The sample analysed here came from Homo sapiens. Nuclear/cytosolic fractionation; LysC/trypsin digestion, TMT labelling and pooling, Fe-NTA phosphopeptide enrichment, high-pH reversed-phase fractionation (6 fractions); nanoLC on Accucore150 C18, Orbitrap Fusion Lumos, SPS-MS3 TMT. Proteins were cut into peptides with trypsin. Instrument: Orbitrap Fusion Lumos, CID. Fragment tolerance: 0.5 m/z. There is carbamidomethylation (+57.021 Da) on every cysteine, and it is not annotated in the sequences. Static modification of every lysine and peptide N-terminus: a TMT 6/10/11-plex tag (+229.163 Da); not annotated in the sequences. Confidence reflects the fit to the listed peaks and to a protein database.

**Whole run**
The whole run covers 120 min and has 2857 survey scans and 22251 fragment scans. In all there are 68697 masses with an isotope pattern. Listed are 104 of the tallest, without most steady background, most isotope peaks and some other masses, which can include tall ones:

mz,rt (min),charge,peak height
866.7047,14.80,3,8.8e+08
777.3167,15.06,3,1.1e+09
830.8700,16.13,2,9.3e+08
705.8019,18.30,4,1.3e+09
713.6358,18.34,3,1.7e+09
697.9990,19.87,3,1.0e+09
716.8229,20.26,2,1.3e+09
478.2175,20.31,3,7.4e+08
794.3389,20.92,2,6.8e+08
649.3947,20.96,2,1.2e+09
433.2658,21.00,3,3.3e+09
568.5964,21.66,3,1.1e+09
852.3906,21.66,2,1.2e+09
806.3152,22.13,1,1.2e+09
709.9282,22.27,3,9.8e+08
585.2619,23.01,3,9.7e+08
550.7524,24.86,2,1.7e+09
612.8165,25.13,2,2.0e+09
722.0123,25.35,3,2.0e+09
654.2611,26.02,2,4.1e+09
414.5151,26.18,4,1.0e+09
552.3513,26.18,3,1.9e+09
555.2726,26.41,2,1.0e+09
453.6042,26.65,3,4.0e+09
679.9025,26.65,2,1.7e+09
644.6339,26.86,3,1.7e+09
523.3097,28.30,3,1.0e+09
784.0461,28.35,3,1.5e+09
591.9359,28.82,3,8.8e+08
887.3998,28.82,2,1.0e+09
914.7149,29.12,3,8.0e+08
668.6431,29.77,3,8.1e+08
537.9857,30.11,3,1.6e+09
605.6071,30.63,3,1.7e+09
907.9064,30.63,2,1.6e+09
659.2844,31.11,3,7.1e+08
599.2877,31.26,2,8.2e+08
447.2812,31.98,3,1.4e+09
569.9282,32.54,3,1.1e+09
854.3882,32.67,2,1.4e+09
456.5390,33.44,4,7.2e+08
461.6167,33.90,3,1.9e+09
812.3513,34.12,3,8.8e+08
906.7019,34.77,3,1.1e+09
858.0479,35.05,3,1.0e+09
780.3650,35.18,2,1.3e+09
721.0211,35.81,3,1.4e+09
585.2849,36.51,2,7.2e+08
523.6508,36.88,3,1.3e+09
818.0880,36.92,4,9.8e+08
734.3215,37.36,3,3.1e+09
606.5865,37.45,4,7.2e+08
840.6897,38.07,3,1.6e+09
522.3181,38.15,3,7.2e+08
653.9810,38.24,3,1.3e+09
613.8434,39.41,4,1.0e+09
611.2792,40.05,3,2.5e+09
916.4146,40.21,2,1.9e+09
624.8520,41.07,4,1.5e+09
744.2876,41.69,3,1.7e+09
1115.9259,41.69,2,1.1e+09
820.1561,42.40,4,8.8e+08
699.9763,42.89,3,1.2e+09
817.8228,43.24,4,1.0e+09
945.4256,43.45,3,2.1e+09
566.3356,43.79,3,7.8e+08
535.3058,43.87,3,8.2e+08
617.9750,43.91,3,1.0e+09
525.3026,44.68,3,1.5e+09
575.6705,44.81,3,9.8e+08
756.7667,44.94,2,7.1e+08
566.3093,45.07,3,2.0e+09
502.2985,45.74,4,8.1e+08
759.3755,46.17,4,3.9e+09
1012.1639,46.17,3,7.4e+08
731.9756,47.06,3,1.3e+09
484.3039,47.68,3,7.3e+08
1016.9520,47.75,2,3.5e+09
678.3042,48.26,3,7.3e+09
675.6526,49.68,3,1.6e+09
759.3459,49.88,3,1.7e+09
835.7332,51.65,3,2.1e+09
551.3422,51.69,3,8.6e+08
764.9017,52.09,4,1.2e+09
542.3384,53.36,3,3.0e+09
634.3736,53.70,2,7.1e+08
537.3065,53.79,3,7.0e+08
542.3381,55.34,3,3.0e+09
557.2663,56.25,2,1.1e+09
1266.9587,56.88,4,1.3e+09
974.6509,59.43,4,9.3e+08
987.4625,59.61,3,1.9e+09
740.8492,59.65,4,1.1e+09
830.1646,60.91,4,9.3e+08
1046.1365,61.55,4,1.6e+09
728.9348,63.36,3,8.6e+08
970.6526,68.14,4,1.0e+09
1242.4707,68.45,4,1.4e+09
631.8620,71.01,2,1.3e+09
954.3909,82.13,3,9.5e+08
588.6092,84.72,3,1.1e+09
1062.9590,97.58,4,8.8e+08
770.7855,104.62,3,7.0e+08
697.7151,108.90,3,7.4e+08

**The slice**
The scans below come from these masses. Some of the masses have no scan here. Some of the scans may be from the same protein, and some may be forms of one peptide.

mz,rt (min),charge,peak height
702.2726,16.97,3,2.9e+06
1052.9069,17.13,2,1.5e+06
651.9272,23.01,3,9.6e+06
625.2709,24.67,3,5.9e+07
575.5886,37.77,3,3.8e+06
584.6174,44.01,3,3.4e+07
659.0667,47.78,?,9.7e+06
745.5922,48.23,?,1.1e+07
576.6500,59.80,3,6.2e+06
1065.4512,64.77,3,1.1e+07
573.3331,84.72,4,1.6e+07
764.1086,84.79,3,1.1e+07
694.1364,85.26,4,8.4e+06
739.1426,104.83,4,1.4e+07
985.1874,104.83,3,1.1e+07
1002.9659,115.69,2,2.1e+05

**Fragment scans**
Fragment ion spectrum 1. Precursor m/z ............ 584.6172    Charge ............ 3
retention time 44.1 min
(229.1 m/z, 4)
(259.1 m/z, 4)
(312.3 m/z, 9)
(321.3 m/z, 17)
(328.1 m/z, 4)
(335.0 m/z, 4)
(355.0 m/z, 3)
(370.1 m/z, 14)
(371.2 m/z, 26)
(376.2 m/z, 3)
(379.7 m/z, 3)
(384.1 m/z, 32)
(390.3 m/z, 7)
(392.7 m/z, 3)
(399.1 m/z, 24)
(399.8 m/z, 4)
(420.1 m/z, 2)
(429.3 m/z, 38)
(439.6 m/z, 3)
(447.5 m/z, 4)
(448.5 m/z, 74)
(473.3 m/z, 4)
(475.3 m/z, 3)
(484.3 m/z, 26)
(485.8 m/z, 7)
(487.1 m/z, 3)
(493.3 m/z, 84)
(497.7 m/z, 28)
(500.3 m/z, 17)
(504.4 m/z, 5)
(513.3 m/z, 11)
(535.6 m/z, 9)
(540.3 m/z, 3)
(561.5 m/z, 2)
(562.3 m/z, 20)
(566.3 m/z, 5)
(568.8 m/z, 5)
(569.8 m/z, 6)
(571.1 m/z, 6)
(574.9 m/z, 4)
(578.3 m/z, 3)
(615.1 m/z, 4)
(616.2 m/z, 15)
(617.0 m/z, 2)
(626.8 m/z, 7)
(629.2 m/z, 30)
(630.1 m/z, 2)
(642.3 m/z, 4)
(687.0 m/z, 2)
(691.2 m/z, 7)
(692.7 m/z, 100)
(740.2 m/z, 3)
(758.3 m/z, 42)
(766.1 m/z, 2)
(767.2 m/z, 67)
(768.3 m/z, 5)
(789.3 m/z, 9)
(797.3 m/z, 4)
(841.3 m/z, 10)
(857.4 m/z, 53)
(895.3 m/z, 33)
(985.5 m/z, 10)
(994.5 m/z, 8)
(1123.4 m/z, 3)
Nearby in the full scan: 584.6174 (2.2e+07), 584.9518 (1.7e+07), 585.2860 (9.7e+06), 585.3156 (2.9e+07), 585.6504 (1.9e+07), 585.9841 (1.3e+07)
Call: SSS[Phospho]PVQVEEEPVR
Match probability: 45%
Alternatives: SS[Phospho]SPVQVEEEPVR [30%]; S[Phospho]SSPVQVEEEPVR [20%]
From: Phosphatase and actin regulator 4 (PHACTR4, Q8IZ21)
Identified fragments (first sequence):
(229.1 m/z, 4) = n/a
(259.1 m/z, 4) = n/a
(312.3 m/z, 9) = n/a
(321.3 m/z, 17) = n/a
(328.1 m/z, 4) = n/a
(335.0 m/z, 4) = n/a
(355.0 m/z, 3) = n/a
(370.1 m/z, 14) = n/a
(371.2 m/z, 26) = y3
(376.2 m/z, 3) = a2
(379.7 m/z, 3) = y6^2
(384.1 m/z, 32) = b5^2
(390.3 m/z, 7) = n/a
(392.7 m/z, 3) = n/a
(399.1 m/z, 24) = b6-H3PO4^2
(399.8 m/z, 4) = n/a
(420.1 m/z, 2) = n/a
(429.3 m/z, 38) = y7^2
(439.6 m/z, 3) = n/a
(447.5 m/z, 4) = n/a
(448.5 m/z, 74) = b6^2
(473.3 m/z, 4) = n/a
(475.3 m/z, 3) = n/a
(484.3 m/z, 26) = y8-H2O^2
(485.8 m/z, 7) = n/a
(487.1 m/z, 3) = n/a
(493.3 m/z, 84) = y8^2
(497.7 m/z, 28) = b7^2
(500.3 m/z, 17) = y4
(504.4 m/z, 5) = n/a
(513.3 m/z, 11) = b8-H3PO4^2
(535.6 m/z, 9) = n/a
(540.3 m/z, 3) = n/a
(561.5 m/z, 2) = n/a
(562.3 m/z, 20) = b8^2
(566.3 m/z, 5) = n/a
(568.8 m/z, 5) = n/a
(569.8 m/z, 6) = n/a
(571.1 m/z, 6) = b3
(574.9 m/z, 4) = n/a
(578.3 m/z, 3) = n/a
(615.1 m/z, 4) = n/a
(616.2 m/z, 15) = n/a
(617.0 m/z, 2) = n/a
(626.8 m/z, 7) = b9^2
(629.2 m/z, 30) = y5
(630.1 m/z, 2) = y5 iso1
(642.3 m/z, 4) = b10-H3PO4^2
(687.0 m/z, 2) = n/a
(691.2 m/z, 7) = n/a
(692.7 m/z, 100) = n/a
(740.2 m/z, 3) = n/a
(758.3 m/z, 42) = y6
(766.1 m/z, 2) = n/a
(767.2 m/z, 67) = b5
(768.3 m/z, 5) = b5 iso1
(789.3 m/z, 9) = b12^2
(797.3 m/z, 4) = n/a
(841.3 m/z, 10) = n/a
(857.4 m/z, 53) = y7
(895.3 m/z, 33) = b6
(985.5 m/z, 10) = y8
(994.5 m/z, 8) = b7
(1123.4 m/z, 3) = b8

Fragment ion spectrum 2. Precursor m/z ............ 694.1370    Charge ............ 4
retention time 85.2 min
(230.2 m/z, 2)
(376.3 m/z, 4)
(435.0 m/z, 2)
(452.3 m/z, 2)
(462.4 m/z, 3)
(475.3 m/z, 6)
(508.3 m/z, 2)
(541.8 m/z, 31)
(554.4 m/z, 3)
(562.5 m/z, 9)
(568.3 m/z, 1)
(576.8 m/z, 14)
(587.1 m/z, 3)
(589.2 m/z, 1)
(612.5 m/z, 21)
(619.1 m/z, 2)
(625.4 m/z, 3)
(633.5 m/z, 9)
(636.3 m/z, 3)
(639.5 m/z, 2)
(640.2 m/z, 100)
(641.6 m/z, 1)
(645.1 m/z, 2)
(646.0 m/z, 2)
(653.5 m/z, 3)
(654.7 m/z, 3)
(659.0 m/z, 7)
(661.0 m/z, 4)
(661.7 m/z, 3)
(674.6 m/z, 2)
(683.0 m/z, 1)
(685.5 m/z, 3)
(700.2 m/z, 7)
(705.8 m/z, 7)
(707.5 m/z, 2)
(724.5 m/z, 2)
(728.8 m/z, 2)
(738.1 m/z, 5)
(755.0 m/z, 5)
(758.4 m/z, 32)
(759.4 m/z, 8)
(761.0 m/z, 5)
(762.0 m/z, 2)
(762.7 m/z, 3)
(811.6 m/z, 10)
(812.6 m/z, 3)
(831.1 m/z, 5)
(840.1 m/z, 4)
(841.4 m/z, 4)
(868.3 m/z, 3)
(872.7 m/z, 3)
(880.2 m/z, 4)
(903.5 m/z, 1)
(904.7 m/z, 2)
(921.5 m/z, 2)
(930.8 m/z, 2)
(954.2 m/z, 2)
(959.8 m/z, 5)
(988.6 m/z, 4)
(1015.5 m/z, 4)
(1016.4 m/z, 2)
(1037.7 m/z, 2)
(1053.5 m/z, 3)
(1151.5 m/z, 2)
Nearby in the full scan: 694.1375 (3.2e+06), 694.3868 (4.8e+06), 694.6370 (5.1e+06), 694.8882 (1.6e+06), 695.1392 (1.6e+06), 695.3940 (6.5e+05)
Call: SASPQPAFHLKPDT[Phospho]PVSVK
Match probability: 98%
From: Protocadherin-9 (PCDH9, Q9HC56)
Identified fragments:
(230.2 m/z, 2) = n/a
(376.3 m/z, 4) = y1
(435.0 m/z, 2) = n/a
(452.3 m/z, 2) = n/a
(462.4 m/z, 3) = n/a
(475.3 m/z, 6) = n/a
(508.3 m/z, 2) = n/a
(541.8 m/z, 31) = b11^3
(554.4 m/z, 3) = n/a
(562.5 m/z, 9) = y3
(568.3 m/z, 1) = n/a
(576.8 m/z, 14) = b9^2
(587.1 m/z, 3) = n/a
(589.2 m/z, 1) = n/a
(612.5 m/z, 21) = b13^3
(619.1 m/z, 2) = n/a
(625.4 m/z, 3) = n/a
(633.5 m/z, 9) = b10^2
(636.3 m/z, 3) = n/a
(639.5 m/z, 2) = n/a
(640.2 m/z, 100) = b14-H3PO4^3
(641.6 m/z, 1) = n/a
(645.1 m/z, 2) = n/a
(646.0 m/z, 2) = n/a
(653.5 m/z, 3) = n/a
(654.7 m/z, 3) = n/a
(659.0 m/z, 7) = n/a
(661.0 m/z, 4) = n/a
(661.7 m/z, 3) = n/a
(674.6 m/z, 2) = n/a
(683.0 m/z, 1) = n/a
(685.5 m/z, 3) = n/a
(700.2 m/z, 7) = b5
(705.8 m/z, 7) = y9-H3PO4^2
(707.5 m/z, 2) = n/a
(724.5 m/z, 2) = n/a
(728.8 m/z, 2) = n/a
(738.1 m/z, 5) = n/a
(755.0 m/z, 5) = y9^2
(758.4 m/z, 32) = y5
(759.4 m/z, 8) = y5 iso1
(761.0 m/z, 5) = n/a
(762.0 m/z, 2) = n/a
(762.7 m/z, 3) = y10-H3PO4^2
(811.6 m/z, 10) = y10^2
(812.6 m/z, 3) = n/a
(831.1 m/z, 5) = y11-H3PO4^2
(840.1 m/z, 4) = n/a
(841.4 m/z, 4) = y6-H3PO4
(868.3 m/z, 3) = b7
(872.7 m/z, 3) = n/a
(880.2 m/z, 4) = y11^2
(903.5 m/z, 1) = n/a
(904.7 m/z, 2) = y12-H3PO4^2
(921.5 m/z, 2) = n/a
(930.8 m/z, 2) = n/a
(954.2 m/z, 2) = n/a
(959.8 m/z, 5) = b14-H3PO4^2
(988.6 m/z, 4) = y14-H3PO4^2
(1015.5 m/z, 4) = b8
(1016.4 m/z, 2) = b8 iso1
(1037.7 m/z, 2) = n/a
(1053.5 m/z, 3) = y8-H3PO4
(1151.5 m/z, 2) = n/a

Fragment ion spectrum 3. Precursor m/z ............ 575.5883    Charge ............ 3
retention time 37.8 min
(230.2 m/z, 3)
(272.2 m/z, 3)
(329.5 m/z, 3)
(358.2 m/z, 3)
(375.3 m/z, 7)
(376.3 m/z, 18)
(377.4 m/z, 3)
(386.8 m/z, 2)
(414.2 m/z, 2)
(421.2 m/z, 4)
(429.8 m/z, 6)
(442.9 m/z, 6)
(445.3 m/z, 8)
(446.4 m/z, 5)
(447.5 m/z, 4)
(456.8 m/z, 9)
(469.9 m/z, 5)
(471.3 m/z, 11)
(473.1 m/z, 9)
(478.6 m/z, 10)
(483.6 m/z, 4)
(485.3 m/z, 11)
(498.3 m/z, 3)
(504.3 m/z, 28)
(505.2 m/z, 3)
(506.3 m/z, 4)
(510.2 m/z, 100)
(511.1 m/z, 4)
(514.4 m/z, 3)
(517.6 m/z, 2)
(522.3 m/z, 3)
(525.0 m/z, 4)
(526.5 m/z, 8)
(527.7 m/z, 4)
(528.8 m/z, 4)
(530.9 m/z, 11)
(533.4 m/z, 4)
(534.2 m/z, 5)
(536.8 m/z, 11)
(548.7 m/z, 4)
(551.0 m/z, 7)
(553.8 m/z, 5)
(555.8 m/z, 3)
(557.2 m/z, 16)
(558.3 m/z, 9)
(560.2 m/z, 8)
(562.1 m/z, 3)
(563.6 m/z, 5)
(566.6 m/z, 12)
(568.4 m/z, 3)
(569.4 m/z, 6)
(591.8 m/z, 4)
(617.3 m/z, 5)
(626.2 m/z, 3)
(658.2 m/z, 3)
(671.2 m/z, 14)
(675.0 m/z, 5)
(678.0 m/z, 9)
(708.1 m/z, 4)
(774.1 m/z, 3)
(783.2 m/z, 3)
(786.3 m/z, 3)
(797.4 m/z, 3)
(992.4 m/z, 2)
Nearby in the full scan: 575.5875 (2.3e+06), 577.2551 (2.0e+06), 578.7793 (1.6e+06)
Call: GLAAEDS[Phospho]GGDS[Phospho]K
Match probability: 99%
From: N-alpha-acetyltransferase 10 (NAA10, P41227)
Identified fragments:
(230.2 m/z, 3) = n/a
(272.2 m/z, 3) = n/a
(329.5 m/z, 3) = n/a
(358.2 m/z, 3) = n/a
(375.3 m/z, 7) = n/a
(376.3 m/z, 18) = y1
(377.4 m/z, 3) = y1 iso1
(386.8 m/z, 2) = n/a
(414.2 m/z, 2) = n/a
(421.2 m/z, 4) = y6-H3PO4^2
(429.8 m/z, 6) = n/a
(442.9 m/z, 6) = n/a
(445.3 m/z, 8) = y2-H3PO4
(446.4 m/z, 5) = n/a
(447.5 m/z, 4) = n/a
(456.8 m/z, 9) = b8-H3PO4^2
(469.9 m/z, 5) = n/a
(471.3 m/z, 11) = b3
(473.1 m/z, 9) = n/a
(478.6 m/z, 10) = y7-H3PO4^2
(483.6 m/z, 4) = n/a
(485.3 m/z, 11) = b9-H3PO4^2
(498.3 m/z, 3) = n/a
(504.3 m/z, 28) = n/a
(505.2 m/z, 3) = n/a
(506.3 m/z, 4) = n/a
(510.2 m/z, 100) = n/a
(511.1 m/z, 4) = n/a
(514.4 m/z, 3) = n/a
(517.6 m/z, 2) = n/a
(522.3 m/z, 3) = n/a
(525.0 m/z, 4) = n/a
(526.5 m/z, 8) = n/a
(527.7 m/z, 4) = n/a
(528.8 m/z, 4) = n/a
(530.9 m/z, 11) = n/a
(533.4 m/z, 4) = n/a
(534.2 m/z, 5) = n/a
(536.8 m/z, 11) = n/a
(548.7 m/z, 4) = n/a
(551.0 m/z, 7) = n/a
(553.8 m/z, 5) = n/a
(555.8 m/z, 3) = n/a
(557.2 m/z, 16) = n/a
(558.3 m/z, 9) = n/a
(560.2 m/z, 8) = y3-H3PO4
(562.1 m/z, 3) = n/a
(563.6 m/z, 5) = n/a
(566.6 m/z, 12) = n/a
(568.4 m/z, 3) = n/a
(569.4 m/z, 6) = n/a
(591.8 m/z, 4) = n/a
(617.3 m/z, 5) = y4-H3PO4
(626.2 m/z, 3) = n/a
(658.2 m/z, 3) = y3
(671.2 m/z, 14) = b5
(675.0 m/z, 5) = n/a
(678.0 m/z, 9) = n/a
(708.1 m/z, 4) = n/a
(774.1 m/z, 3) = n/a
(783.2 m/z, 3) = n/a
(786.3 m/z, 3) = b6
(797.4 m/z, 3) = n/a
(992.4 m/z, 2) = n/a

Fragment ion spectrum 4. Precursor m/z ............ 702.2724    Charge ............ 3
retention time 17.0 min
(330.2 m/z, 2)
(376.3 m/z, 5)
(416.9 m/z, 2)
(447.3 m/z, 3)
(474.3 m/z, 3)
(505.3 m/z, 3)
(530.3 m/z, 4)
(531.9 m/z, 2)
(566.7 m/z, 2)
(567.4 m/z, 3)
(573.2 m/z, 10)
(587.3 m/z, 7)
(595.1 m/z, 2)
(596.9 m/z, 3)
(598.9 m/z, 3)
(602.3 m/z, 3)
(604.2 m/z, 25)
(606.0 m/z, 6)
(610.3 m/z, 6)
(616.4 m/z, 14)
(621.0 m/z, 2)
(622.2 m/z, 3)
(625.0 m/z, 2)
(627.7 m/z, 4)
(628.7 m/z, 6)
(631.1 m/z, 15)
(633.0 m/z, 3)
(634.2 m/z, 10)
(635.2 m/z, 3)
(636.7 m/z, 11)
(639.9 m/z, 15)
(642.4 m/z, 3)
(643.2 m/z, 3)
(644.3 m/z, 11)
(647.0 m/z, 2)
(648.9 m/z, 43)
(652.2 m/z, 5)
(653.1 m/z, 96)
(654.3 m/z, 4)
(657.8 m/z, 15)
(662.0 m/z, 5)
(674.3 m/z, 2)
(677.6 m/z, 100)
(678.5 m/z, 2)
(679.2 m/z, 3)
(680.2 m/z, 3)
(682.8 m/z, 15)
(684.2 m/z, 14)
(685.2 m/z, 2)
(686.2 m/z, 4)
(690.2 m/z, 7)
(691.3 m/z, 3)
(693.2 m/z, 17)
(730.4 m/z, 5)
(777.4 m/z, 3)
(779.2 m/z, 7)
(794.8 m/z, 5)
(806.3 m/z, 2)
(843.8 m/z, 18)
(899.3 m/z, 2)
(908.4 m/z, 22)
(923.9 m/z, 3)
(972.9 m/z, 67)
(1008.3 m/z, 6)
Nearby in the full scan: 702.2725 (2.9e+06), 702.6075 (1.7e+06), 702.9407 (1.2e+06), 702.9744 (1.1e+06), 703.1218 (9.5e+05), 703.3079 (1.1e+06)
Call: QYHES[Phospho]EEESEEEEAA
Match probability: 95%
From: Probable RNA-binding protein EIF1AD (EIF1AD, Q8N9N8)
Identified fragments:
(330.2 m/z, 2) = n/a
(376.3 m/z, 5) = n/a
(416.9 m/z, 2) = n/a
(447.3 m/z, 3) = n/a
(474.3 m/z, 3) = n/a
(505.3 m/z, 3) = n/a
(530.3 m/z, 4) = n/a
(531.9 m/z, 2) = n/a
(566.7 m/z, 2) = n/a
(567.4 m/z, 3) = n/a
(573.2 m/z, 10) = n/a
(587.3 m/z, 7) = n/a
(595.1 m/z, 2) = n/a
(596.9 m/z, 3) = n/a
(598.9 m/z, 3) = n/a
(602.3 m/z, 3) = n/a
(604.2 m/z, 25) = n/a
(606.0 m/z, 6) = n/a
(610.3 m/z, 6) = n/a
(616.4 m/z, 14) = n/a
(621.0 m/z, 2) = n/a
(622.2 m/z, 3) = b8-H3PO4^2
(625.0 m/z, 2) = n/a
(627.7 m/z, 4) = n/a
(628.7 m/z, 6) = n/a
(631.1 m/z, 15) = n/a
(633.0 m/z, 3) = n/a
(634.2 m/z, 10) = n/a
(635.2 m/z, 3) = n/a
(636.7 m/z, 11) = n/a
(639.9 m/z, 15) = n/a
(642.4 m/z, 3) = n/a
(643.2 m/z, 3) = n/a
(644.3 m/z, 11) = n/a
(647.0 m/z, 2) = n/a
(648.9 m/z, 43) = n/a
(652.2 m/z, 5) = n/a
(653.1 m/z, 96) = n/a
(654.3 m/z, 4) = n/a
(657.8 m/z, 15) = n/a
(662.0 m/z, 5) = n/a
(674.3 m/z, 2) = n/a
(677.6 m/z, 100) = y6
(678.5 m/z, 2) = y6 iso1
(679.2 m/z, 3) = n/a
(680.2 m/z, 3) = n/a
(682.8 m/z, 15) = n/a
(684.2 m/z, 14) = n/a
(685.2 m/z, 2) = n/a
(686.2 m/z, 4) = n/a
(690.2 m/z, 7) = n/a
(691.3 m/z, 3) = n/a
(693.2 m/z, 17) = n/a
(730.4 m/z, 5) = b10-H3PO4^2
(777.4 m/z, 3) = n/a
(779.2 m/z, 7) = n/a
(794.8 m/z, 5) = b11-H3PO4^2
(806.3 m/z, 2) = n/a
(843.8 m/z, 18) = b11^2
(899.3 m/z, 2) = n/a
(908.4 m/z, 22) = b12^2
(923.9 m/z, 3) = b13-H3PO4^2
(972.9 m/z, 67) = b13^2
(1008.3 m/z, 6) = n/a

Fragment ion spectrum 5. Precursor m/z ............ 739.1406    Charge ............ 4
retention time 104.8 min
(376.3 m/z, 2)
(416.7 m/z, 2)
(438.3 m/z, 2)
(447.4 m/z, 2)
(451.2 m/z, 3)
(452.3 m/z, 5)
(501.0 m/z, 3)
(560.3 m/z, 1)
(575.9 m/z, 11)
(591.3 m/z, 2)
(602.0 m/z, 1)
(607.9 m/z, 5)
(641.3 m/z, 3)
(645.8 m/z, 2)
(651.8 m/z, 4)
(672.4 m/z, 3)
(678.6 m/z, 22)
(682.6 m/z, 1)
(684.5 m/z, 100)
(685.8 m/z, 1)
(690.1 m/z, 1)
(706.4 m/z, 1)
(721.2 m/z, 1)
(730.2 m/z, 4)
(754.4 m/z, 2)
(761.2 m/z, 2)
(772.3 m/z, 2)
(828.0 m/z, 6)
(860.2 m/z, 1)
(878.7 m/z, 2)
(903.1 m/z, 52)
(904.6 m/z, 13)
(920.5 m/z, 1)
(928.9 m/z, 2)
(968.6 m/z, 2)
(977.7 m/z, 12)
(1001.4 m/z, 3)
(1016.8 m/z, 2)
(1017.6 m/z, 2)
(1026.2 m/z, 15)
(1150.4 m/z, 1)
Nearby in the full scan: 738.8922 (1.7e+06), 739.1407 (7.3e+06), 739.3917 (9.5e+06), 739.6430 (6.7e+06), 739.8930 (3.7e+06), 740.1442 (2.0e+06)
Call: FDWGPAPPTTFKPNS[Phospho]PDLAK
Match probability: 99%
From: Protocadherin-9 (PCDH9, Q9HC56)
Identified fragments:
(376.3 m/z, 2) = n/a
(416.7 m/z, 2) = n/a
(438.3 m/z, 2) = n/a
(447.4 m/z, 2) = y2
(451.2 m/z, 3) = n/a
(452.3 m/z, 5) = n/a
(501.0 m/z, 3) = b7^2
(560.3 m/z, 1) = n/a
(575.9 m/z, 11) = y8^2
(591.3 m/z, 2) = n/a
(602.0 m/z, 1) = n/a
(607.9 m/z, 5) = n/a
(641.3 m/z, 3) = n/a
(645.8 m/z, 2) = n/a
(651.8 m/z, 4) = n/a
(672.4 m/z, 3) = n/a
(678.6 m/z, 22) = b3 or y14-H2O^3
(682.6 m/z, 1) = n/a
(684.5 m/z, 100) = y14^3
(685.8 m/z, 1) = n/a
(690.1 m/z, 1) = n/a
(706.4 m/z, 1) = n/a
(721.2 m/z, 1) = n/a
(730.2 m/z, 4) = n/a
(754.4 m/z, 2) = n/a
(761.2 m/z, 2) = n/a
(772.3 m/z, 2) = n/a
(828.0 m/z, 6) = y10^2
(860.2 m/z, 1) = n/a
(878.7 m/z, 2) = n/a
(903.1 m/z, 52) = n/a
(904.6 m/z, 13) = n/a
(920.5 m/z, 1) = n/a
(928.9 m/z, 2) = n/a
(968.6 m/z, 2) = y13-H2O^2
(977.7 m/z, 12) = y13^2
(1001.4 m/z, 3) = n/a
(1016.8 m/z, 2) = n/a
(1017.6 m/z, 2) = n/a
(1026.2 m/z, 15) = y14^2
(1150.4 m/z, 1) = n/a

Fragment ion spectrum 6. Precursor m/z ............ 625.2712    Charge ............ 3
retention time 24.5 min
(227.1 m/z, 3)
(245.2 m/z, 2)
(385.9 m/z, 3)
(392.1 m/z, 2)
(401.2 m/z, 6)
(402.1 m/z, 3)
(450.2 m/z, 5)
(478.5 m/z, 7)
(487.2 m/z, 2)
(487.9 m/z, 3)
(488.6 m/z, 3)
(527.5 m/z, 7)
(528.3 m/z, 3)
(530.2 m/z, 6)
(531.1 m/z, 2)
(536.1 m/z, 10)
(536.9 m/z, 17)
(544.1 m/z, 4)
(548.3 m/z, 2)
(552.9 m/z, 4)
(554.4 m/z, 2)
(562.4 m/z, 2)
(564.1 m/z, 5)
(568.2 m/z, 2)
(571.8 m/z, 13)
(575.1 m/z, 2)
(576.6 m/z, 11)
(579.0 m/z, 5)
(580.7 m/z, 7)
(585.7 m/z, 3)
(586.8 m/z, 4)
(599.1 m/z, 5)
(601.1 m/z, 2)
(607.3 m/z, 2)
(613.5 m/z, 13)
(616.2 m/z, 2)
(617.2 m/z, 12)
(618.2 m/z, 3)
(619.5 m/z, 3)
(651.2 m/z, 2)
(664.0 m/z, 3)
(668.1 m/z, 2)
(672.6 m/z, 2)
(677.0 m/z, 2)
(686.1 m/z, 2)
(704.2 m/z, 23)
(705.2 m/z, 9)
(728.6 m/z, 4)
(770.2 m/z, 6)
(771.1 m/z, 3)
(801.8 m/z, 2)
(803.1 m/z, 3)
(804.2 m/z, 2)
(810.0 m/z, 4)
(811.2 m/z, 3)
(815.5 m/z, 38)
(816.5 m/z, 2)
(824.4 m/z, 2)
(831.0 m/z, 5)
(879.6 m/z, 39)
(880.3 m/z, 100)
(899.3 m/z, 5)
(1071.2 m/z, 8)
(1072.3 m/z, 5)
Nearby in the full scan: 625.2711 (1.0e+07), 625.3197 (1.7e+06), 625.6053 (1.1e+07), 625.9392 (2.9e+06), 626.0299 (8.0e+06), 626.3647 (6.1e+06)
Call: SASS[Phospho]GAEGDVSSEREP
Match probability: 55%
Alternatives: SAS[Phospho]SGAEGDVSSEREP [25%]; S[Phospho]ASSGAEGDVSSEREP [15%]
From: D-aminoacyl-tRNA deacylase 1 (DTD1, Q8TEA8)
Identified fragments (first sequence):
(227.1 m/z, 3) = y2-H2O
(245.2 m/z, 2) = n/a
(385.9 m/z, 3) = n/a
(392.1 m/z, 2) = n/a
(401.2 m/z, 6) = y3
(402.1 m/z, 3) = n/a
(450.2 m/z, 5) = n/a
(478.5 m/z, 7) = n/a
(487.2 m/z, 2) = n/a
(487.9 m/z, 3) = n/a
(488.6 m/z, 3) = n/a
(527.5 m/z, 7) = n/a
(528.3 m/z, 3) = n/a
(530.2 m/z, 6) = y4
(531.1 m/z, 2) = y4 iso1
(536.1 m/z, 10) = b9^2
(536.9 m/z, 17) = b10-H3PO4^2
(544.1 m/z, 4) = n/a
(548.3 m/z, 2) = n/a
(552.9 m/z, 4) = n/a
(554.4 m/z, 2) = n/a
(562.4 m/z, 2) = n/a
(564.1 m/z, 5) = n/a
(568.2 m/z, 2) = n/a
(571.8 m/z, 13) = n/a
(575.1 m/z, 2) = n/a
(576.6 m/z, 11) = b10-H2O^2
(579.0 m/z, 5) = n/a
(580.7 m/z, 7) = n/a
(585.7 m/z, 3) = b10^2
(586.8 m/z, 4) = n/a
(599.1 m/z, 5) = n/a
(601.1 m/z, 2) = n/a
(607.3 m/z, 2) = n/a
(613.5 m/z, 13) = n/a
(616.2 m/z, 2) = n/a
(617.2 m/z, 12) = y5
(618.2 m/z, 3) = y5 iso1
(619.5 m/z, 3) = n/a
(651.2 m/z, 2) = n/a
(664.0 m/z, 3) = n/a
(668.1 m/z, 2) = n/a
(672.6 m/z, 2) = n/a
(677.0 m/z, 2) = n/a
(686.1 m/z, 2) = n/a
(704.2 m/z, 23) = y6
(705.2 m/z, 9) = y6 iso1
(728.6 m/z, 4) = n/a
(770.2 m/z, 6) = n/a
(771.1 m/z, 3) = n/a
(801.8 m/z, 2) = n/a
(803.1 m/z, 3) = n/a
(804.2 m/z, 2) = n/a
(810.0 m/z, 4) = n/a
(811.2 m/z, 3) = n/a
(815.5 m/z, 38) = b14^2
(816.5 m/z, 2) = n/a
(824.4 m/z, 2) = n/a
(831.0 m/z, 5) = b15-H3PO4^2
(879.6 m/z, 39) = n/a
(880.3 m/z, 100) = b15^2
(899.3 m/z, 5) = b7
(1071.2 m/z, 8) = n/a
(1072.3 m/z, 5) = n/a

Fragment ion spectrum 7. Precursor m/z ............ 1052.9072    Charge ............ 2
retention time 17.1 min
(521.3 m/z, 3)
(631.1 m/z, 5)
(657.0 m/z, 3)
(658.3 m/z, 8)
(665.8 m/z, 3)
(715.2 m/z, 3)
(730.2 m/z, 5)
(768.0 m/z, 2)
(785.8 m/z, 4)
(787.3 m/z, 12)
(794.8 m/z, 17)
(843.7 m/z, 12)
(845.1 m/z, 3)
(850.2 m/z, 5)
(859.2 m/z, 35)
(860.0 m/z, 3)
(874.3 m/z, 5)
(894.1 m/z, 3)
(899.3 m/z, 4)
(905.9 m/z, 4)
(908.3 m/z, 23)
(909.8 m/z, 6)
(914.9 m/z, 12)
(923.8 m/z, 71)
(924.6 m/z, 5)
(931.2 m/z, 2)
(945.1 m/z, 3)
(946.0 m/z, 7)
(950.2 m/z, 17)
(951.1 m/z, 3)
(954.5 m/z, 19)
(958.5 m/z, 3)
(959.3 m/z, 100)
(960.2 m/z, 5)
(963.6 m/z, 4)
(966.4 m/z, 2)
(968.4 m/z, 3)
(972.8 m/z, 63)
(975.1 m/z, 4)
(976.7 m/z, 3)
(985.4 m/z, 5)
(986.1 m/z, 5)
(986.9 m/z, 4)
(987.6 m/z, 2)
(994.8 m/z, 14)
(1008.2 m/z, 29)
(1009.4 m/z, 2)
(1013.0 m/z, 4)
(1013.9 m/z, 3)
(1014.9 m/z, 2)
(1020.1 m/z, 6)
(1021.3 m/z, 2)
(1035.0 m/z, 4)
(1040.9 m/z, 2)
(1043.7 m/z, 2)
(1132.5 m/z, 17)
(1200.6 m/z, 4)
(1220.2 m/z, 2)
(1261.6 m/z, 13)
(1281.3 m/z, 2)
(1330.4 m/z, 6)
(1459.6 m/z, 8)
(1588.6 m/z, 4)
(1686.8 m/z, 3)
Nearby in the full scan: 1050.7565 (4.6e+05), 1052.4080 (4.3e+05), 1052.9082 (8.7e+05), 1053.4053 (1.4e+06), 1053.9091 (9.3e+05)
Same neutral mass as scan 4, at another charge and at about the same time. A modification may sit on another residue here, which would move the fragments between the two sites. The peaks in common include that scan's b11^2, b12^2 and b13^2.
Call: QYHESEEES[Phospho]EEEEAA
Match probability: 99%
From: Probable RNA-binding protein EIF1AD (EIF1AD, Q8N9N8)
Identified fragments:
(521.3 m/z, 3) = b2
(631.1 m/z, 5) = n/a
(657.0 m/z, 3) = n/a
(658.3 m/z, 8) = b3
(665.8 m/z, 3) = b9-H3PO4^2
(715.2 m/z, 3) = n/a
(730.2 m/z, 5) = n/a
(768.0 m/z, 2) = n/a
(785.8 m/z, 4) = n/a
(787.3 m/z, 12) = b4
(794.8 m/z, 17) = b11-H3PO4^2
(843.7 m/z, 12) = b11^2
(845.1 m/z, 3) = n/a
(850.2 m/z, 5) = n/a
(859.2 m/z, 35) = b12-H3PO4^2
(860.0 m/z, 3) = n/a
(874.3 m/z, 5) = n/a
(894.1 m/z, 3) = n/a
(899.3 m/z, 4) = n/a
(905.9 m/z, 4) = n/a
(908.3 m/z, 23) = b12^2
(909.8 m/z, 6) = n/a
(914.9 m/z, 12) = n/a
(923.8 m/z, 71) = b13-H3PO4^2
(924.6 m/z, 5) = n/a
(931.2 m/z, 2) = n/a
(945.1 m/z, 3) = n/a
(946.0 m/z, 7) = n/a
(950.2 m/z, 17) = n/a
(951.1 m/z, 3) = n/a
(954.5 m/z, 19) = n/a
(958.5 m/z, 3) = n/a
(959.3 m/z, 100) = b14-H3PO4^2
(960.2 m/z, 5) = n/a
(963.6 m/z, 4) = n/a
(966.4 m/z, 2) = n/a
(968.4 m/z, 3) = n/a
(972.8 m/z, 63) = b13^2
(975.1 m/z, 4) = n/a
(976.7 m/z, 3) = n/a
(985.4 m/z, 5) = b6-H2O
(986.1 m/z, 5) = n/a
(986.9 m/z, 4) = n/a
(987.6 m/z, 2) = n/a
(994.8 m/z, 14) = n/a
(1008.2 m/z, 29) = b14^2
(1009.4 m/z, 2) = n/a
(1013.0 m/z, 4) = n/a
(1013.9 m/z, 3) = n/a
(1014.9 m/z, 2) = n/a
(1020.1 m/z, 6) = n/a
(1021.3 m/z, 2) = n/a
(1035.0 m/z, 4) = n/a
(1040.9 m/z, 2) = n/a
(1043.7 m/z, 2) = n/a
(1132.5 m/z, 17) = b7
(1200.6 m/z, 4) = n/a
(1220.2 m/z, 2) = n/a
(1261.6 m/z, 13) = b8
(1281.3 m/z, 2) = n/a
(1330.4 m/z, 6) = b9-H3PO4
(1459.6 m/z, 8) = b10-H3PO4
(1588.6 m/z, 4) = b11-H3PO4
(1686.8 m/z, 3) = b11

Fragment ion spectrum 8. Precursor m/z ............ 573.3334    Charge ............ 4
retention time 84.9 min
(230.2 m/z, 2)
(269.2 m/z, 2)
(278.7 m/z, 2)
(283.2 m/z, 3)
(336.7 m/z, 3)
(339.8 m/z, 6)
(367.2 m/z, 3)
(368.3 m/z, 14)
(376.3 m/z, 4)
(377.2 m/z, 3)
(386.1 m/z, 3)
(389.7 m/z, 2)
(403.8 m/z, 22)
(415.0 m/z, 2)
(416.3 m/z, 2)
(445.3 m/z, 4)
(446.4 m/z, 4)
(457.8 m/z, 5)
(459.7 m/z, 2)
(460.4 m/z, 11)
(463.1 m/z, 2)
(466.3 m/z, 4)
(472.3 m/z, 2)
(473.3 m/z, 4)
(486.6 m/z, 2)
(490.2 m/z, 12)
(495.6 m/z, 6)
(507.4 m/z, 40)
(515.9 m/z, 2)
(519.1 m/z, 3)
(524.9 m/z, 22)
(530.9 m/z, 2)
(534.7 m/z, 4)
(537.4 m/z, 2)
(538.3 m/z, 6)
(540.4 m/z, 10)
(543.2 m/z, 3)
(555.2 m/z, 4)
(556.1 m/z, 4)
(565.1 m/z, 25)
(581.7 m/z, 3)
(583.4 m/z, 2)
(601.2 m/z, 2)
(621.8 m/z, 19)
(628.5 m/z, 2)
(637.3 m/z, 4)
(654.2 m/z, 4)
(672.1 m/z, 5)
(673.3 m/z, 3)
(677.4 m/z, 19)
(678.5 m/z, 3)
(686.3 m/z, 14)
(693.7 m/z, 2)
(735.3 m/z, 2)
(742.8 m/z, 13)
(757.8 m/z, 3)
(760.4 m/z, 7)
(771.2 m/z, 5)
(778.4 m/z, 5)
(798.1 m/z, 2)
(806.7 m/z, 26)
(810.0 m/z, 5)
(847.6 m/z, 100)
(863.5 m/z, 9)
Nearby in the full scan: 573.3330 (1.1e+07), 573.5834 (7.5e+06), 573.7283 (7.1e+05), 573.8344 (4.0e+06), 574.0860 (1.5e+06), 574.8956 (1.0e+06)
Call: HVVLGAIENKVES[Phospho]K
Match probability: 99%
From: N-alpha-acetyltransferase 10 (NAA10, P41227)
Identified fragments:
(230.2 m/z, 2) = n/a
(269.2 m/z, 2) = n/a
(278.7 m/z, 2) = n/a
(283.2 m/z, 3) = n/a
(336.7 m/z, 3) = n/a
(339.8 m/z, 6) = n/a
(367.2 m/z, 3) = n/a
(368.3 m/z, 14) = b5^2
(376.3 m/z, 4) = y1
(377.2 m/z, 3) = n/a
(386.1 m/z, 3) = n/a
(389.7 m/z, 2) = n/a
(403.8 m/z, 22) = b6^2
(415.0 m/z, 2) = n/a
(416.3 m/z, 2) = n/a
(445.3 m/z, 4) = y2-H3PO4
(446.4 m/z, 4) = n/a
(457.8 m/z, 5) = n/a
(459.7 m/z, 2) = n/a
(460.4 m/z, 11) = b7^2
(463.1 m/z, 2) = n/a
(466.3 m/z, 4) = b2
(472.3 m/z, 2) = n/a
(473.3 m/z, 4) = n/a
(486.6 m/z, 2) = n/a
(490.2 m/z, 12) = n/a
(495.6 m/z, 6) = n/a
(507.4 m/z, 40) = b10^3
(515.9 m/z, 2) = n/a
(519.1 m/z, 3) = n/a
(524.9 m/z, 22) = b8^2
(530.9 m/z, 2) = n/a
(534.7 m/z, 4) = n/a
(537.4 m/z, 2) = n/a
(538.3 m/z, 6) = n/a
(540.4 m/z, 10) = b11^3
(543.2 m/z, 3) = y2
(555.2 m/z, 4) = n/a
(556.1 m/z, 4) = n/a
(565.1 m/z, 25) = b3 or y5^2
(581.7 m/z, 3) = b9^2
(583.4 m/z, 2) = n/a
(601.2 m/z, 2) = n/a
(621.8 m/z, 19) = y6^2
(628.5 m/z, 2) = n/a
(637.3 m/z, 4) = y7-H3PO4^2
(654.2 m/z, 4) = y3-H2O
(672.1 m/z, 5) = y3
(673.3 m/z, 3) = n/a
(677.4 m/z, 19) = y7-H2O^2
(678.5 m/z, 3) = n/a
(686.3 m/z, 14) = y7^2
(693.7 m/z, 2) = n/a
(735.3 m/z, 2) = n/a
(742.8 m/z, 13) = y8^2
(757.8 m/z, 3) = y10-H3PO4^2
(760.4 m/z, 7) = b10^2
(771.2 m/z, 5) = y4
(778.4 m/z, 5) = n/a
(798.1 m/z, 2) = n/a
(806.7 m/z, 26) = y10^2
(810.0 m/z, 5) = b11^2
(847.6 m/z, 100) = n/a
(863.5 m/z, 9) = y11^2

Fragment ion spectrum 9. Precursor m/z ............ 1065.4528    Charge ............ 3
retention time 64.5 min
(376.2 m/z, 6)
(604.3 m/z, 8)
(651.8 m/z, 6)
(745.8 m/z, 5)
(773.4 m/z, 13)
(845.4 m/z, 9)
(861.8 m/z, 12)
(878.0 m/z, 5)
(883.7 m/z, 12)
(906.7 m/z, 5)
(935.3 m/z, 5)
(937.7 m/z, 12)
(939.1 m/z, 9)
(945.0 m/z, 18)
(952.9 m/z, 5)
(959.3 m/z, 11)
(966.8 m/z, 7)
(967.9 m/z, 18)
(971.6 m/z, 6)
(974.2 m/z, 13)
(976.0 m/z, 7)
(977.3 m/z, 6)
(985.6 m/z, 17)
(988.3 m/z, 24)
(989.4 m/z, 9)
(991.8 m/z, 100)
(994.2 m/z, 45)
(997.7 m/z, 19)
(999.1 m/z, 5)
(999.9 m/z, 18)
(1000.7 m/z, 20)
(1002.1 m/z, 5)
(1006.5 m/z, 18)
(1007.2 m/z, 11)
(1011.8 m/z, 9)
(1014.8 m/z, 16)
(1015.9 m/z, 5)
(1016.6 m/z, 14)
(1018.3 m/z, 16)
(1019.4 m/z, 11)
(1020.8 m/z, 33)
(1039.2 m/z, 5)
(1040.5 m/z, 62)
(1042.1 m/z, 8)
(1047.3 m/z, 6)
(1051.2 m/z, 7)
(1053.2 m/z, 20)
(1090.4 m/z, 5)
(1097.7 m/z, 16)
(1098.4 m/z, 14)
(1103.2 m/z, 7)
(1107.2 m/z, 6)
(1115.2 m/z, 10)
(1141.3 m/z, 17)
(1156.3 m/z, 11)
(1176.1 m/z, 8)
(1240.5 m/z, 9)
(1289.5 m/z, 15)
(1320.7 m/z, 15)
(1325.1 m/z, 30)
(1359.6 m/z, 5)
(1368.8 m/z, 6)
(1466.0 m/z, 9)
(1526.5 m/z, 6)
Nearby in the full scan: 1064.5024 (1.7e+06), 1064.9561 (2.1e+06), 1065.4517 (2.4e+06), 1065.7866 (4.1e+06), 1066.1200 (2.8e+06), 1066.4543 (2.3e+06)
Call: DLSEVSETTESTDVKDSS[Phospho]EAS[Phospho]DSAS
Match probability: 40%
Alternatives: DLSEVSETTESTDVKDS[Phospho]SEAS[Phospho]DSAS [20%]; DLSEVSETTESTDVKDSS[Phospho]EASDSAS[Phospho] [10%]; DLSEVSETTESTDVKDSS[Phospho]EASDS[Phospho]AS [10%]
From: N-alpha-acetyltransferase 10 (NAA10, P41227)
Identified fragments (first sequence):
(376.2 m/z, 6) = n/a
(604.3 m/z, 8) = n/a
(651.8 m/z, 6) = n/a
(745.8 m/z, 5) = b12-H2O^2
(773.4 m/z, 13) = b5
(845.4 m/z, 9) = y14-H3PO4^2
(861.8 m/z, 12) = b14^2
(878.0 m/z, 5) = n/a
(883.7 m/z, 12) = n/a
(906.7 m/z, 5) = n/a
(935.3 m/z, 5) = n/a
(937.7 m/z, 12) = y15^2
(939.1 m/z, 9) = n/a
(945.0 m/z, 18) = n/a
(952.9 m/z, 5) = n/a
(959.3 m/z, 11) = n/a
(966.8 m/z, 7) = n/a
(967.9 m/z, 18) = n/a
(971.6 m/z, 6) = b7-H2O
(974.2 m/z, 13) = n/a
(976.0 m/z, 7) = n/a
(977.3 m/z, 6) = n/a
(985.6 m/z, 17) = n/a
(988.3 m/z, 24) = n/a
(989.4 m/z, 9) = n/a
(991.8 m/z, 100) = n/a
(994.2 m/z, 45) = n/a
(997.7 m/z, 19) = n/a
(999.1 m/z, 5) = n/a
(999.9 m/z, 18) = n/a
(1000.7 m/z, 20) = n/a
(1002.1 m/z, 5) = n/a
(1006.5 m/z, 18) = n/a
(1007.2 m/z, 11) = n/a
(1011.8 m/z, 9) = n/a
(1014.8 m/z, 16) = n/a
(1015.9 m/z, 5) = n/a
(1016.6 m/z, 14) = n/a
(1018.3 m/z, 16) = n/a
(1019.4 m/z, 11) = n/a
(1020.8 m/z, 33) = n/a
(1039.2 m/z, 5) = n/a
(1040.5 m/z, 62) = b15^2
(1042.1 m/z, 8) = n/a
(1047.3 m/z, 6) = n/a
(1051.2 m/z, 7) = n/a
(1053.2 m/z, 20) = y17^2
(1090.4 m/z, 5) = n/a
(1097.7 m/z, 16) = n/a
(1098.4 m/z, 14) = b16^2
(1103.2 m/z, 7) = n/a
(1107.2 m/z, 6) = n/a
(1115.2 m/z, 10) = y10
(1141.3 m/z, 17) = n/a
(1156.3 m/z, 11) = n/a
(1176.1 m/z, 8) = b18-H3PO4^2
(1240.5 m/z, 9) = b19-H3PO4^2
(1289.5 m/z, 15) = b19^2
(1320.7 m/z, 15) = b10
(1325.1 m/z, 30) = b20^2
(1359.6 m/z, 5) = b21-H3PO4^2
(1368.8 m/z, 6) = n/a
(1466.0 m/z, 9) = b22^2
(1526.5 m/z, 6) = n/a

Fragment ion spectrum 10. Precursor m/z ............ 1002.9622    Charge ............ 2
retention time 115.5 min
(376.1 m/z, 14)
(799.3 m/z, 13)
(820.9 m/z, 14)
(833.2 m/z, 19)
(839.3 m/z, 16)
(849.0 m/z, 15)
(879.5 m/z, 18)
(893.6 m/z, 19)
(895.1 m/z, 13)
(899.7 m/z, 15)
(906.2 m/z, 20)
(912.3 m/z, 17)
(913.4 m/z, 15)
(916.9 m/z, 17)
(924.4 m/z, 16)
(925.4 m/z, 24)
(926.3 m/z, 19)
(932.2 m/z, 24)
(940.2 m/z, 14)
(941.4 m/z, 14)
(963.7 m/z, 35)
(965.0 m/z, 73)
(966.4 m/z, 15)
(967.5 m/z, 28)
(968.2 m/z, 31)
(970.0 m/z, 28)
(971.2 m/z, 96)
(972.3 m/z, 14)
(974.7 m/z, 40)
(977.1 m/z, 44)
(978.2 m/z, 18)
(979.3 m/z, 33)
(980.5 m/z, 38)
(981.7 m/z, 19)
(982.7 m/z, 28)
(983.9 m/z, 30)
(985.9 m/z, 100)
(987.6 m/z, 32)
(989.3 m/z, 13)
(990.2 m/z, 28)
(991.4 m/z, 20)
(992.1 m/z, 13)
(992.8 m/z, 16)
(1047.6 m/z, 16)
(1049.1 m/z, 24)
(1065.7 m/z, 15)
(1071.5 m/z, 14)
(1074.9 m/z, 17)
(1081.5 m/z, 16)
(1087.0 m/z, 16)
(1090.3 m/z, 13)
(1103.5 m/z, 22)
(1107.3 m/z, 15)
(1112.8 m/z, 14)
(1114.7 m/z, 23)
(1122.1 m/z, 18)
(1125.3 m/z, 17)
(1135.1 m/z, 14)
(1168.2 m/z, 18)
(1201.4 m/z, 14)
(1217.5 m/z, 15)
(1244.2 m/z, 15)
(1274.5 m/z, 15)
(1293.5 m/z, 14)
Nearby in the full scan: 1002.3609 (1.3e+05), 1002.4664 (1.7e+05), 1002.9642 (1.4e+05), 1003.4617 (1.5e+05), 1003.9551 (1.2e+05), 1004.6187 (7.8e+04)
Call: no peptide assigned

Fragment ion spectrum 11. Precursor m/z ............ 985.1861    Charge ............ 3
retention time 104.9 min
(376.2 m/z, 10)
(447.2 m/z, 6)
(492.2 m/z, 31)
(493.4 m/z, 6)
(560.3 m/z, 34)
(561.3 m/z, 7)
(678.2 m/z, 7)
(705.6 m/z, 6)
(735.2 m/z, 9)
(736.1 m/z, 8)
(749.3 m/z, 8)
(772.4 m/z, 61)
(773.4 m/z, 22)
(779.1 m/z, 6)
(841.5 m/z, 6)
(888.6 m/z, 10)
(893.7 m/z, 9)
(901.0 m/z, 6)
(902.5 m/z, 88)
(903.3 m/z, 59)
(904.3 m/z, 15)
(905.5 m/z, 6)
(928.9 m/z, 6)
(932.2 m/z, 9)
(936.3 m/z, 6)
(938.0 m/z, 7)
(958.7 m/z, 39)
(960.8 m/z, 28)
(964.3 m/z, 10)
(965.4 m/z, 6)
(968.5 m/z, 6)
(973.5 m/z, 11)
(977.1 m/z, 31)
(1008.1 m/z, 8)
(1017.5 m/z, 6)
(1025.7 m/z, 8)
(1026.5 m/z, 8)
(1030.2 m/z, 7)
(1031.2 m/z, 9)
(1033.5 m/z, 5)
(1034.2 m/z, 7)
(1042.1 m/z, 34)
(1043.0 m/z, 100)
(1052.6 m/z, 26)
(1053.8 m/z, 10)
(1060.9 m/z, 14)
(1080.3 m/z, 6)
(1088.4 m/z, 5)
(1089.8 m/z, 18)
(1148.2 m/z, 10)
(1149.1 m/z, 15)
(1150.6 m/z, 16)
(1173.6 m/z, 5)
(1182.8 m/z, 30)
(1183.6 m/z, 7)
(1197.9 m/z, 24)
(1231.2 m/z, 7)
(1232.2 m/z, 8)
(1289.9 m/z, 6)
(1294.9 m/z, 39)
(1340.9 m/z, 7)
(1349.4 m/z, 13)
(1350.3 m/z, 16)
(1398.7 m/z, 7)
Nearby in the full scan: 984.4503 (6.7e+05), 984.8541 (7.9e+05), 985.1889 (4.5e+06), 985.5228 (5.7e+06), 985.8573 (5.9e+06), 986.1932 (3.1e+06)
Call: FDWGPAPPTTFKPNS[Phospho]PDLAK
Match probability: 99%
From: Protocadherin-9 (PCDH9, Q9HC56)
Identified fragments:
(376.2 m/z, 10) = y1
(447.2 m/z, 6) = y2
(492.2 m/z, 31) = b2
(493.4 m/z, 6) = b2 iso1
(560.3 m/z, 34) = y3
(561.3 m/z, 7) = y3 iso1
(678.2 m/z, 7) = b3
(705.6 m/z, 6) = y9-H3PO4^2
(735.2 m/z, 9) = b4
(736.1 m/z, 8) = n/a
(749.3 m/z, 8) = n/a
(772.4 m/z, 61) = y5
(773.4 m/z, 22) = y5 iso1
(779.1 m/z, 6) = y10-H3PO4^2
(841.5 m/z, 6) = y6-H3PO4
(888.6 m/z, 10) = n/a
(893.7 m/z, 9) = b12-H2O^2
(901.0 m/z, 6) = n/a
(902.5 m/z, 88) = b12^2
(903.3 m/z, 59) = n/a
(904.3 m/z, 15) = n/a
(905.5 m/z, 6) = n/a
(928.9 m/z, 6) = n/a
(932.2 m/z, 9) = n/a
(936.3 m/z, 6) = n/a
(938.0 m/z, 7) = n/a
(958.7 m/z, 39) = n/a
(960.8 m/z, 28) = n/a
(964.3 m/z, 10) = n/a
(965.4 m/z, 6) = n/a
(968.5 m/z, 6) = y13-H2O^2
(973.5 m/z, 11) = n/a
(977.1 m/z, 31) = y14-H3PO4^2 or y13^2
(1008.1 m/z, 8) = b14^2
(1017.5 m/z, 6) = n/a
(1025.7 m/z, 8) = n/a
(1026.5 m/z, 8) = y14^2
(1030.2 m/z, 7) = n/a
(1031.2 m/z, 9) = n/a
(1033.5 m/z, 5) = n/a
(1034.2 m/z, 7) = n/a
(1042.1 m/z, 34) = n/a
(1043.0 m/z, 100) = b15-H3PO4^2
(1052.6 m/z, 26) = y8-H3PO4
(1053.8 m/z, 10) = n/a
(1060.9 m/z, 14) = n/a
(1080.3 m/z, 6) = n/a
(1088.4 m/z, 5) = n/a
(1089.8 m/z, 18) = y17-H3PO4^2
(1148.2 m/z, 10) = n/a
(1149.1 m/z, 15) = b17-H3PO4^2
(1150.6 m/z, 16) = y8
(1173.6 m/z, 5) = n/a
(1182.8 m/z, 30) = y18-H3PO4^2
(1183.6 m/z, 7) = n/a
(1197.9 m/z, 24) = b17^2
(1231.2 m/z, 7) = n/a
(1232.2 m/z, 8) = n/a
(1289.9 m/z, 6) = b19^2
(1294.9 m/z, 39) = n/a
(1340.9 m/z, 7) = n/a
(1349.4 m/z, 13) = n/a
(1350.3 m/z, 16) = n/a
(1398.7 m/z, 7) = n/a

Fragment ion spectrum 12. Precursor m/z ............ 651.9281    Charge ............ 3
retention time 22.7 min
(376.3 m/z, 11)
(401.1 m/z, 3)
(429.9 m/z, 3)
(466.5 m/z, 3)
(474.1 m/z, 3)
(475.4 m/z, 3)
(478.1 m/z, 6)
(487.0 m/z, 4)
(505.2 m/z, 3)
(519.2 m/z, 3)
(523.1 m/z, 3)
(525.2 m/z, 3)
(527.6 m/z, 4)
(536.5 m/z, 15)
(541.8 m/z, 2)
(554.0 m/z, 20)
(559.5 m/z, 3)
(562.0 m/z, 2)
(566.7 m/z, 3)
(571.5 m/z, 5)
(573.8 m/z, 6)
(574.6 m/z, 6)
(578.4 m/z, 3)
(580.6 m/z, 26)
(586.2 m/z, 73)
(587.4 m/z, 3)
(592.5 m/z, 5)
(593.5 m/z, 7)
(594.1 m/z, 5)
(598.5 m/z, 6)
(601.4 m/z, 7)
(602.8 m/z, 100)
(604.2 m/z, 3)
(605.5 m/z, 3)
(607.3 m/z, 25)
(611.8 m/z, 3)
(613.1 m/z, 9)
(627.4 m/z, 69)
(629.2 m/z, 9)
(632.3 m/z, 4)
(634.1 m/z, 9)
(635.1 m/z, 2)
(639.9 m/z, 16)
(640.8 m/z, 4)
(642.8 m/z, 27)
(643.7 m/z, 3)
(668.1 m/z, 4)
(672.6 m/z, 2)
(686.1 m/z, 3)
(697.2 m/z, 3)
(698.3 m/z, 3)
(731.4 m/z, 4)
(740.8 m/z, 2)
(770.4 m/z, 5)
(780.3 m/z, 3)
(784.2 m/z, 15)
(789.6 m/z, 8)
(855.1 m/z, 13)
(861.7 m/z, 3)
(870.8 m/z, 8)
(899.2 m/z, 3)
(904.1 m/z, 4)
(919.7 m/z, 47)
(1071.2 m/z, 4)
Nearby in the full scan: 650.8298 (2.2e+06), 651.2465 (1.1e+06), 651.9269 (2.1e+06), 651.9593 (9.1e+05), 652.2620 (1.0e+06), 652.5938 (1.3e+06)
Call: SASS[Phospho]GAEGDVSS[Phospho]EREP
Match probability: 55%
Alternatives: SAS[Phospho]SGAEGDVSS[Phospho]EREP [15%]; S[Phospho]ASSGAEGDVSS[Phospho]EREP [15%]
From: D-aminoacyl-tRNA deacylase 1 (DTD1, Q8TEA8), if the peptide is right
Identified fragments (first sequence):
(376.3 m/z, 11) = n/a
(401.1 m/z, 3) = y3
(429.9 m/z, 3) = n/a
(466.5 m/z, 3) = n/a
(474.1 m/z, 3) = n/a
(475.4 m/z, 3) = b3
(478.1 m/z, 6) = n/a
(487.0 m/z, 4) = n/a
(505.2 m/z, 3) = n/a
(519.2 m/z, 3) = n/a
(523.1 m/z, 3) = n/a
(525.2 m/z, 3) = n/a
(527.6 m/z, 4) = n/a
(536.5 m/z, 15) = b9^2
(541.8 m/z, 2) = n/a
(554.0 m/z, 20) = n/a
(559.5 m/z, 3) = n/a
(562.0 m/z, 2) = n/a
(566.7 m/z, 3) = n/a
(571.5 m/z, 5) = n/a
(573.8 m/z, 6) = n/a
(574.6 m/z, 6) = n/a
(578.4 m/z, 3) = n/a
(580.6 m/z, 26) = b11-H3PO4^2
(586.2 m/z, 73) = b10^2
(587.4 m/z, 3) = n/a
(592.5 m/z, 5) = n/a
(593.5 m/z, 7) = n/a
(594.1 m/z, 5) = n/a
(598.5 m/z, 6) = n/a
(601.4 m/z, 7) = b5-H3PO4
(602.8 m/z, 100) = n/a
(604.2 m/z, 3) = n/a
(605.5 m/z, 3) = n/a
(607.3 m/z, 25) = n/a
(611.8 m/z, 3) = n/a
(613.1 m/z, 9) = n/a
(627.4 m/z, 69) = n/a
(629.2 m/z, 9) = b11^2
(632.3 m/z, 4) = n/a
(634.1 m/z, 9) = n/a
(635.1 m/z, 2) = n/a
(639.9 m/z, 16) = n/a
(640.8 m/z, 4) = n/a
(642.8 m/z, 27) = n/a
(643.7 m/z, 3) = n/a
(668.1 m/z, 4) = n/a
(672.6 m/z, 2) = n/a
(686.1 m/z, 3) = n/a
(697.2 m/z, 3) = y5
(698.3 m/z, 3) = n/a
(731.4 m/z, 4) = n/a
(740.8 m/z, 2) = n/a
(770.4 m/z, 5) = n/a
(780.3 m/z, 3) = n/a
(784.2 m/z, 15) = y6
(789.6 m/z, 8) = n/a
(855.1 m/z, 13) = n/a
(861.7 m/z, 3) = n/a
(870.8 m/z, 8) = b15-H3PO4^2
(899.2 m/z, 3) = b7
(904.1 m/z, 4) = n/a
(919.7 m/z, 47) = b15^2
(1071.2 m/z, 4) = n/a

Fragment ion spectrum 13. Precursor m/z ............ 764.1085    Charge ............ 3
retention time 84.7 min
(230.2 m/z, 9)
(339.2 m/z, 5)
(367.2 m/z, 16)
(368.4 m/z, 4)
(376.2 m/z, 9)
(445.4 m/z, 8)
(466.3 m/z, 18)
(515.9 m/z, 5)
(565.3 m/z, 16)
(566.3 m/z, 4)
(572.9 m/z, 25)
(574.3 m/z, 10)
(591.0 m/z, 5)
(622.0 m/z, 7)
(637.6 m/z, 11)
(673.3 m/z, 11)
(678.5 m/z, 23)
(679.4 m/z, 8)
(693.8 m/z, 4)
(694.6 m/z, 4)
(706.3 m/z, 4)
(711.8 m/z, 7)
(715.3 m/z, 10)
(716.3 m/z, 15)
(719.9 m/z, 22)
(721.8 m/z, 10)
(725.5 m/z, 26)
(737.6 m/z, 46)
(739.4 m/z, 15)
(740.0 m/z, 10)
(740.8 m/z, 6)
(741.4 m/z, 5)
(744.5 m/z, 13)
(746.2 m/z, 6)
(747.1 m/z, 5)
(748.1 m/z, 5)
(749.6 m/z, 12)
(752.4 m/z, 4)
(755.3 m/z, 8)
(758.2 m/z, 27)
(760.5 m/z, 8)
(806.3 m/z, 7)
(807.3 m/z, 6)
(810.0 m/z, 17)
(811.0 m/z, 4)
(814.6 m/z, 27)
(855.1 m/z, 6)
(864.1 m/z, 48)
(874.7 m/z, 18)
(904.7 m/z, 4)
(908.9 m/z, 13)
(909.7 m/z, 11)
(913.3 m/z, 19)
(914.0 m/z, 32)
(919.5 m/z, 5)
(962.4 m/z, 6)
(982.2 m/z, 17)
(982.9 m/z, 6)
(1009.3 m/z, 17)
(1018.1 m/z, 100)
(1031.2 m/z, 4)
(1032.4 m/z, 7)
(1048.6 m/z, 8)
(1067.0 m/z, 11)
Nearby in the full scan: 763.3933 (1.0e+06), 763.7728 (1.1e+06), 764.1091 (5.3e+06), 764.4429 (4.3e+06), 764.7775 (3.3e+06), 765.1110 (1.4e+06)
Same neutral mass as scan 8, in a different charge state and at about the same time. The peaks in common include that scan's b2, b10^2, b11^2, y1 and y6^2.
Call: HVVLGAIENKVES[Phospho]K
Match probability: 99%
From: N-alpha-acetyltransferase 10 (NAA10, P41227)
Identified fragments:
(230.2 m/z, 9) = n/a
(339.2 m/z, 5) = a1
(367.2 m/z, 16) = b1
(368.4 m/z, 4) = n/a
(376.2 m/z, 9) = y1
(445.4 m/z, 8) = y2-H3PO4
(466.3 m/z, 18) = b2
(515.9 m/z, 5) = n/a
(565.3 m/z, 16) = b3
(566.3 m/z, 4) = b3 iso1
(572.9 m/z, 25) = b9-H2O^2 or y6-H3PO4^2
(574.3 m/z, 10) = y3-H3PO4
(591.0 m/z, 5) = n/a
(622.0 m/z, 7) = y6^2
(637.6 m/z, 11) = y7-H3PO4^2
(673.3 m/z, 11) = y4-H3PO4
(678.5 m/z, 23) = b4
(679.4 m/z, 8) = b4 iso1
(693.8 m/z, 4) = n/a
(694.6 m/z, 4) = n/a
(706.3 m/z, 4) = n/a
(711.8 m/z, 7) = n/a
(715.3 m/z, 10) = n/a
(716.3 m/z, 15) = n/a
(719.9 m/z, 22) = n/a
(721.8 m/z, 10) = n/a
(725.5 m/z, 26) = n/a
(737.6 m/z, 46) = n/a
(739.4 m/z, 15) = n/a
(740.0 m/z, 10) = n/a
(740.8 m/z, 6) = n/a
(741.4 m/z, 5) = n/a
(744.5 m/z, 13) = n/a
(746.2 m/z, 6) = n/a
(747.1 m/z, 5) = n/a
(748.1 m/z, 5) = n/a
(749.6 m/z, 12) = n/a
(752.4 m/z, 4) = n/a
(755.3 m/z, 8) = n/a
(758.2 m/z, 27) = n/a
(760.5 m/z, 8) = b10^2
(806.3 m/z, 7) = n/a
(807.3 m/z, 6) = n/a
(810.0 m/z, 17) = b11^2
(811.0 m/z, 4) = n/a
(814.6 m/z, 27) = y11-H3PO4^2
(855.1 m/z, 6) = n/a
(864.1 m/z, 48) = n/a
(874.7 m/z, 18) = b12^2
(904.7 m/z, 4) = n/a
(908.9 m/z, 13) = b13-H3PO4^2
(909.7 m/z, 11) = n/a
(913.3 m/z, 19) = y12^2
(914.0 m/z, 32) = y13-H3PO4^2
(919.5 m/z, 5) = b7
(962.4 m/z, 6) = n/a
(982.2 m/z, 17) = n/a
(982.9 m/z, 6) = n/a
(1009.3 m/z, 17) = n/a
(1018.1 m/z, 100) = n/a
(1031.2 m/z, 4) = n/a
(1032.4 m/z, 7) = n/a
(1048.6 m/z, 8) = b8
(1067.0 m/z, 11) = n/a

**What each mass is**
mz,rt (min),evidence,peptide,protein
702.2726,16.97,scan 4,QYHES[Phospho]EEESEEEEAA,EIF1AD
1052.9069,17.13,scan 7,QYHESEEES[Phospho]EEEEAA,EIF1AD
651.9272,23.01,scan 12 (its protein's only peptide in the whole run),SASS[Phospho]GAEGDVSS[Phospho]EREP (uncertain),"DTD1, if the peptide is right (rests on one peptide)"
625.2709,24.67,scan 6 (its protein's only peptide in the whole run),SASS[Phospho]GAEGDVSSEREP (site uncertain),DTD1 (rests on one peptide)
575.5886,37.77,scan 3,GLAAEDS[Phospho]GGDS[Phospho]K,NAA10
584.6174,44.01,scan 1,SSS[Phospho]PVQVEEEPVR (site uncertain),PHACTR4
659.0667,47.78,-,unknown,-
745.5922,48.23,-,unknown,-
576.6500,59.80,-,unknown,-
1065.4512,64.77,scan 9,DLSEVSETTESTDVKDSS[Phospho]EAS[Phospho]DSAS (site uncertain),NAA10
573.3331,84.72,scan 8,HVVLGAIENKVES[Phospho]K,NAA10
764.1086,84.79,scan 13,HVVLGAIENKVES[Phospho]K,NAA10
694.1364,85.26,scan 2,SASPQPAFHLKPDT[Phospho]PVSVK,PCDH9
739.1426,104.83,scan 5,FDWGPAPPTTFKPNS[Phospho]PDLAK,PCDH9
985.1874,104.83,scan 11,FDWGPAPPTTFKPNS[Phospho]PDLAK,PCDH9
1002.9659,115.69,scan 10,unknown,-

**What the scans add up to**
- Scans 2, 5 and 11: 2 peptides of Protocadherin-9 (PCDH9, Q9HC56). These scans cover residues 918-937 and 941-959 of its 1237 residues.
- Scans 3, 8, 9 and 13: 3 peptides of N-alpha-acetyltransferase 10 (NAA10, P41227). These scans cover residues 170-183 and 199-235 of its 235 residues.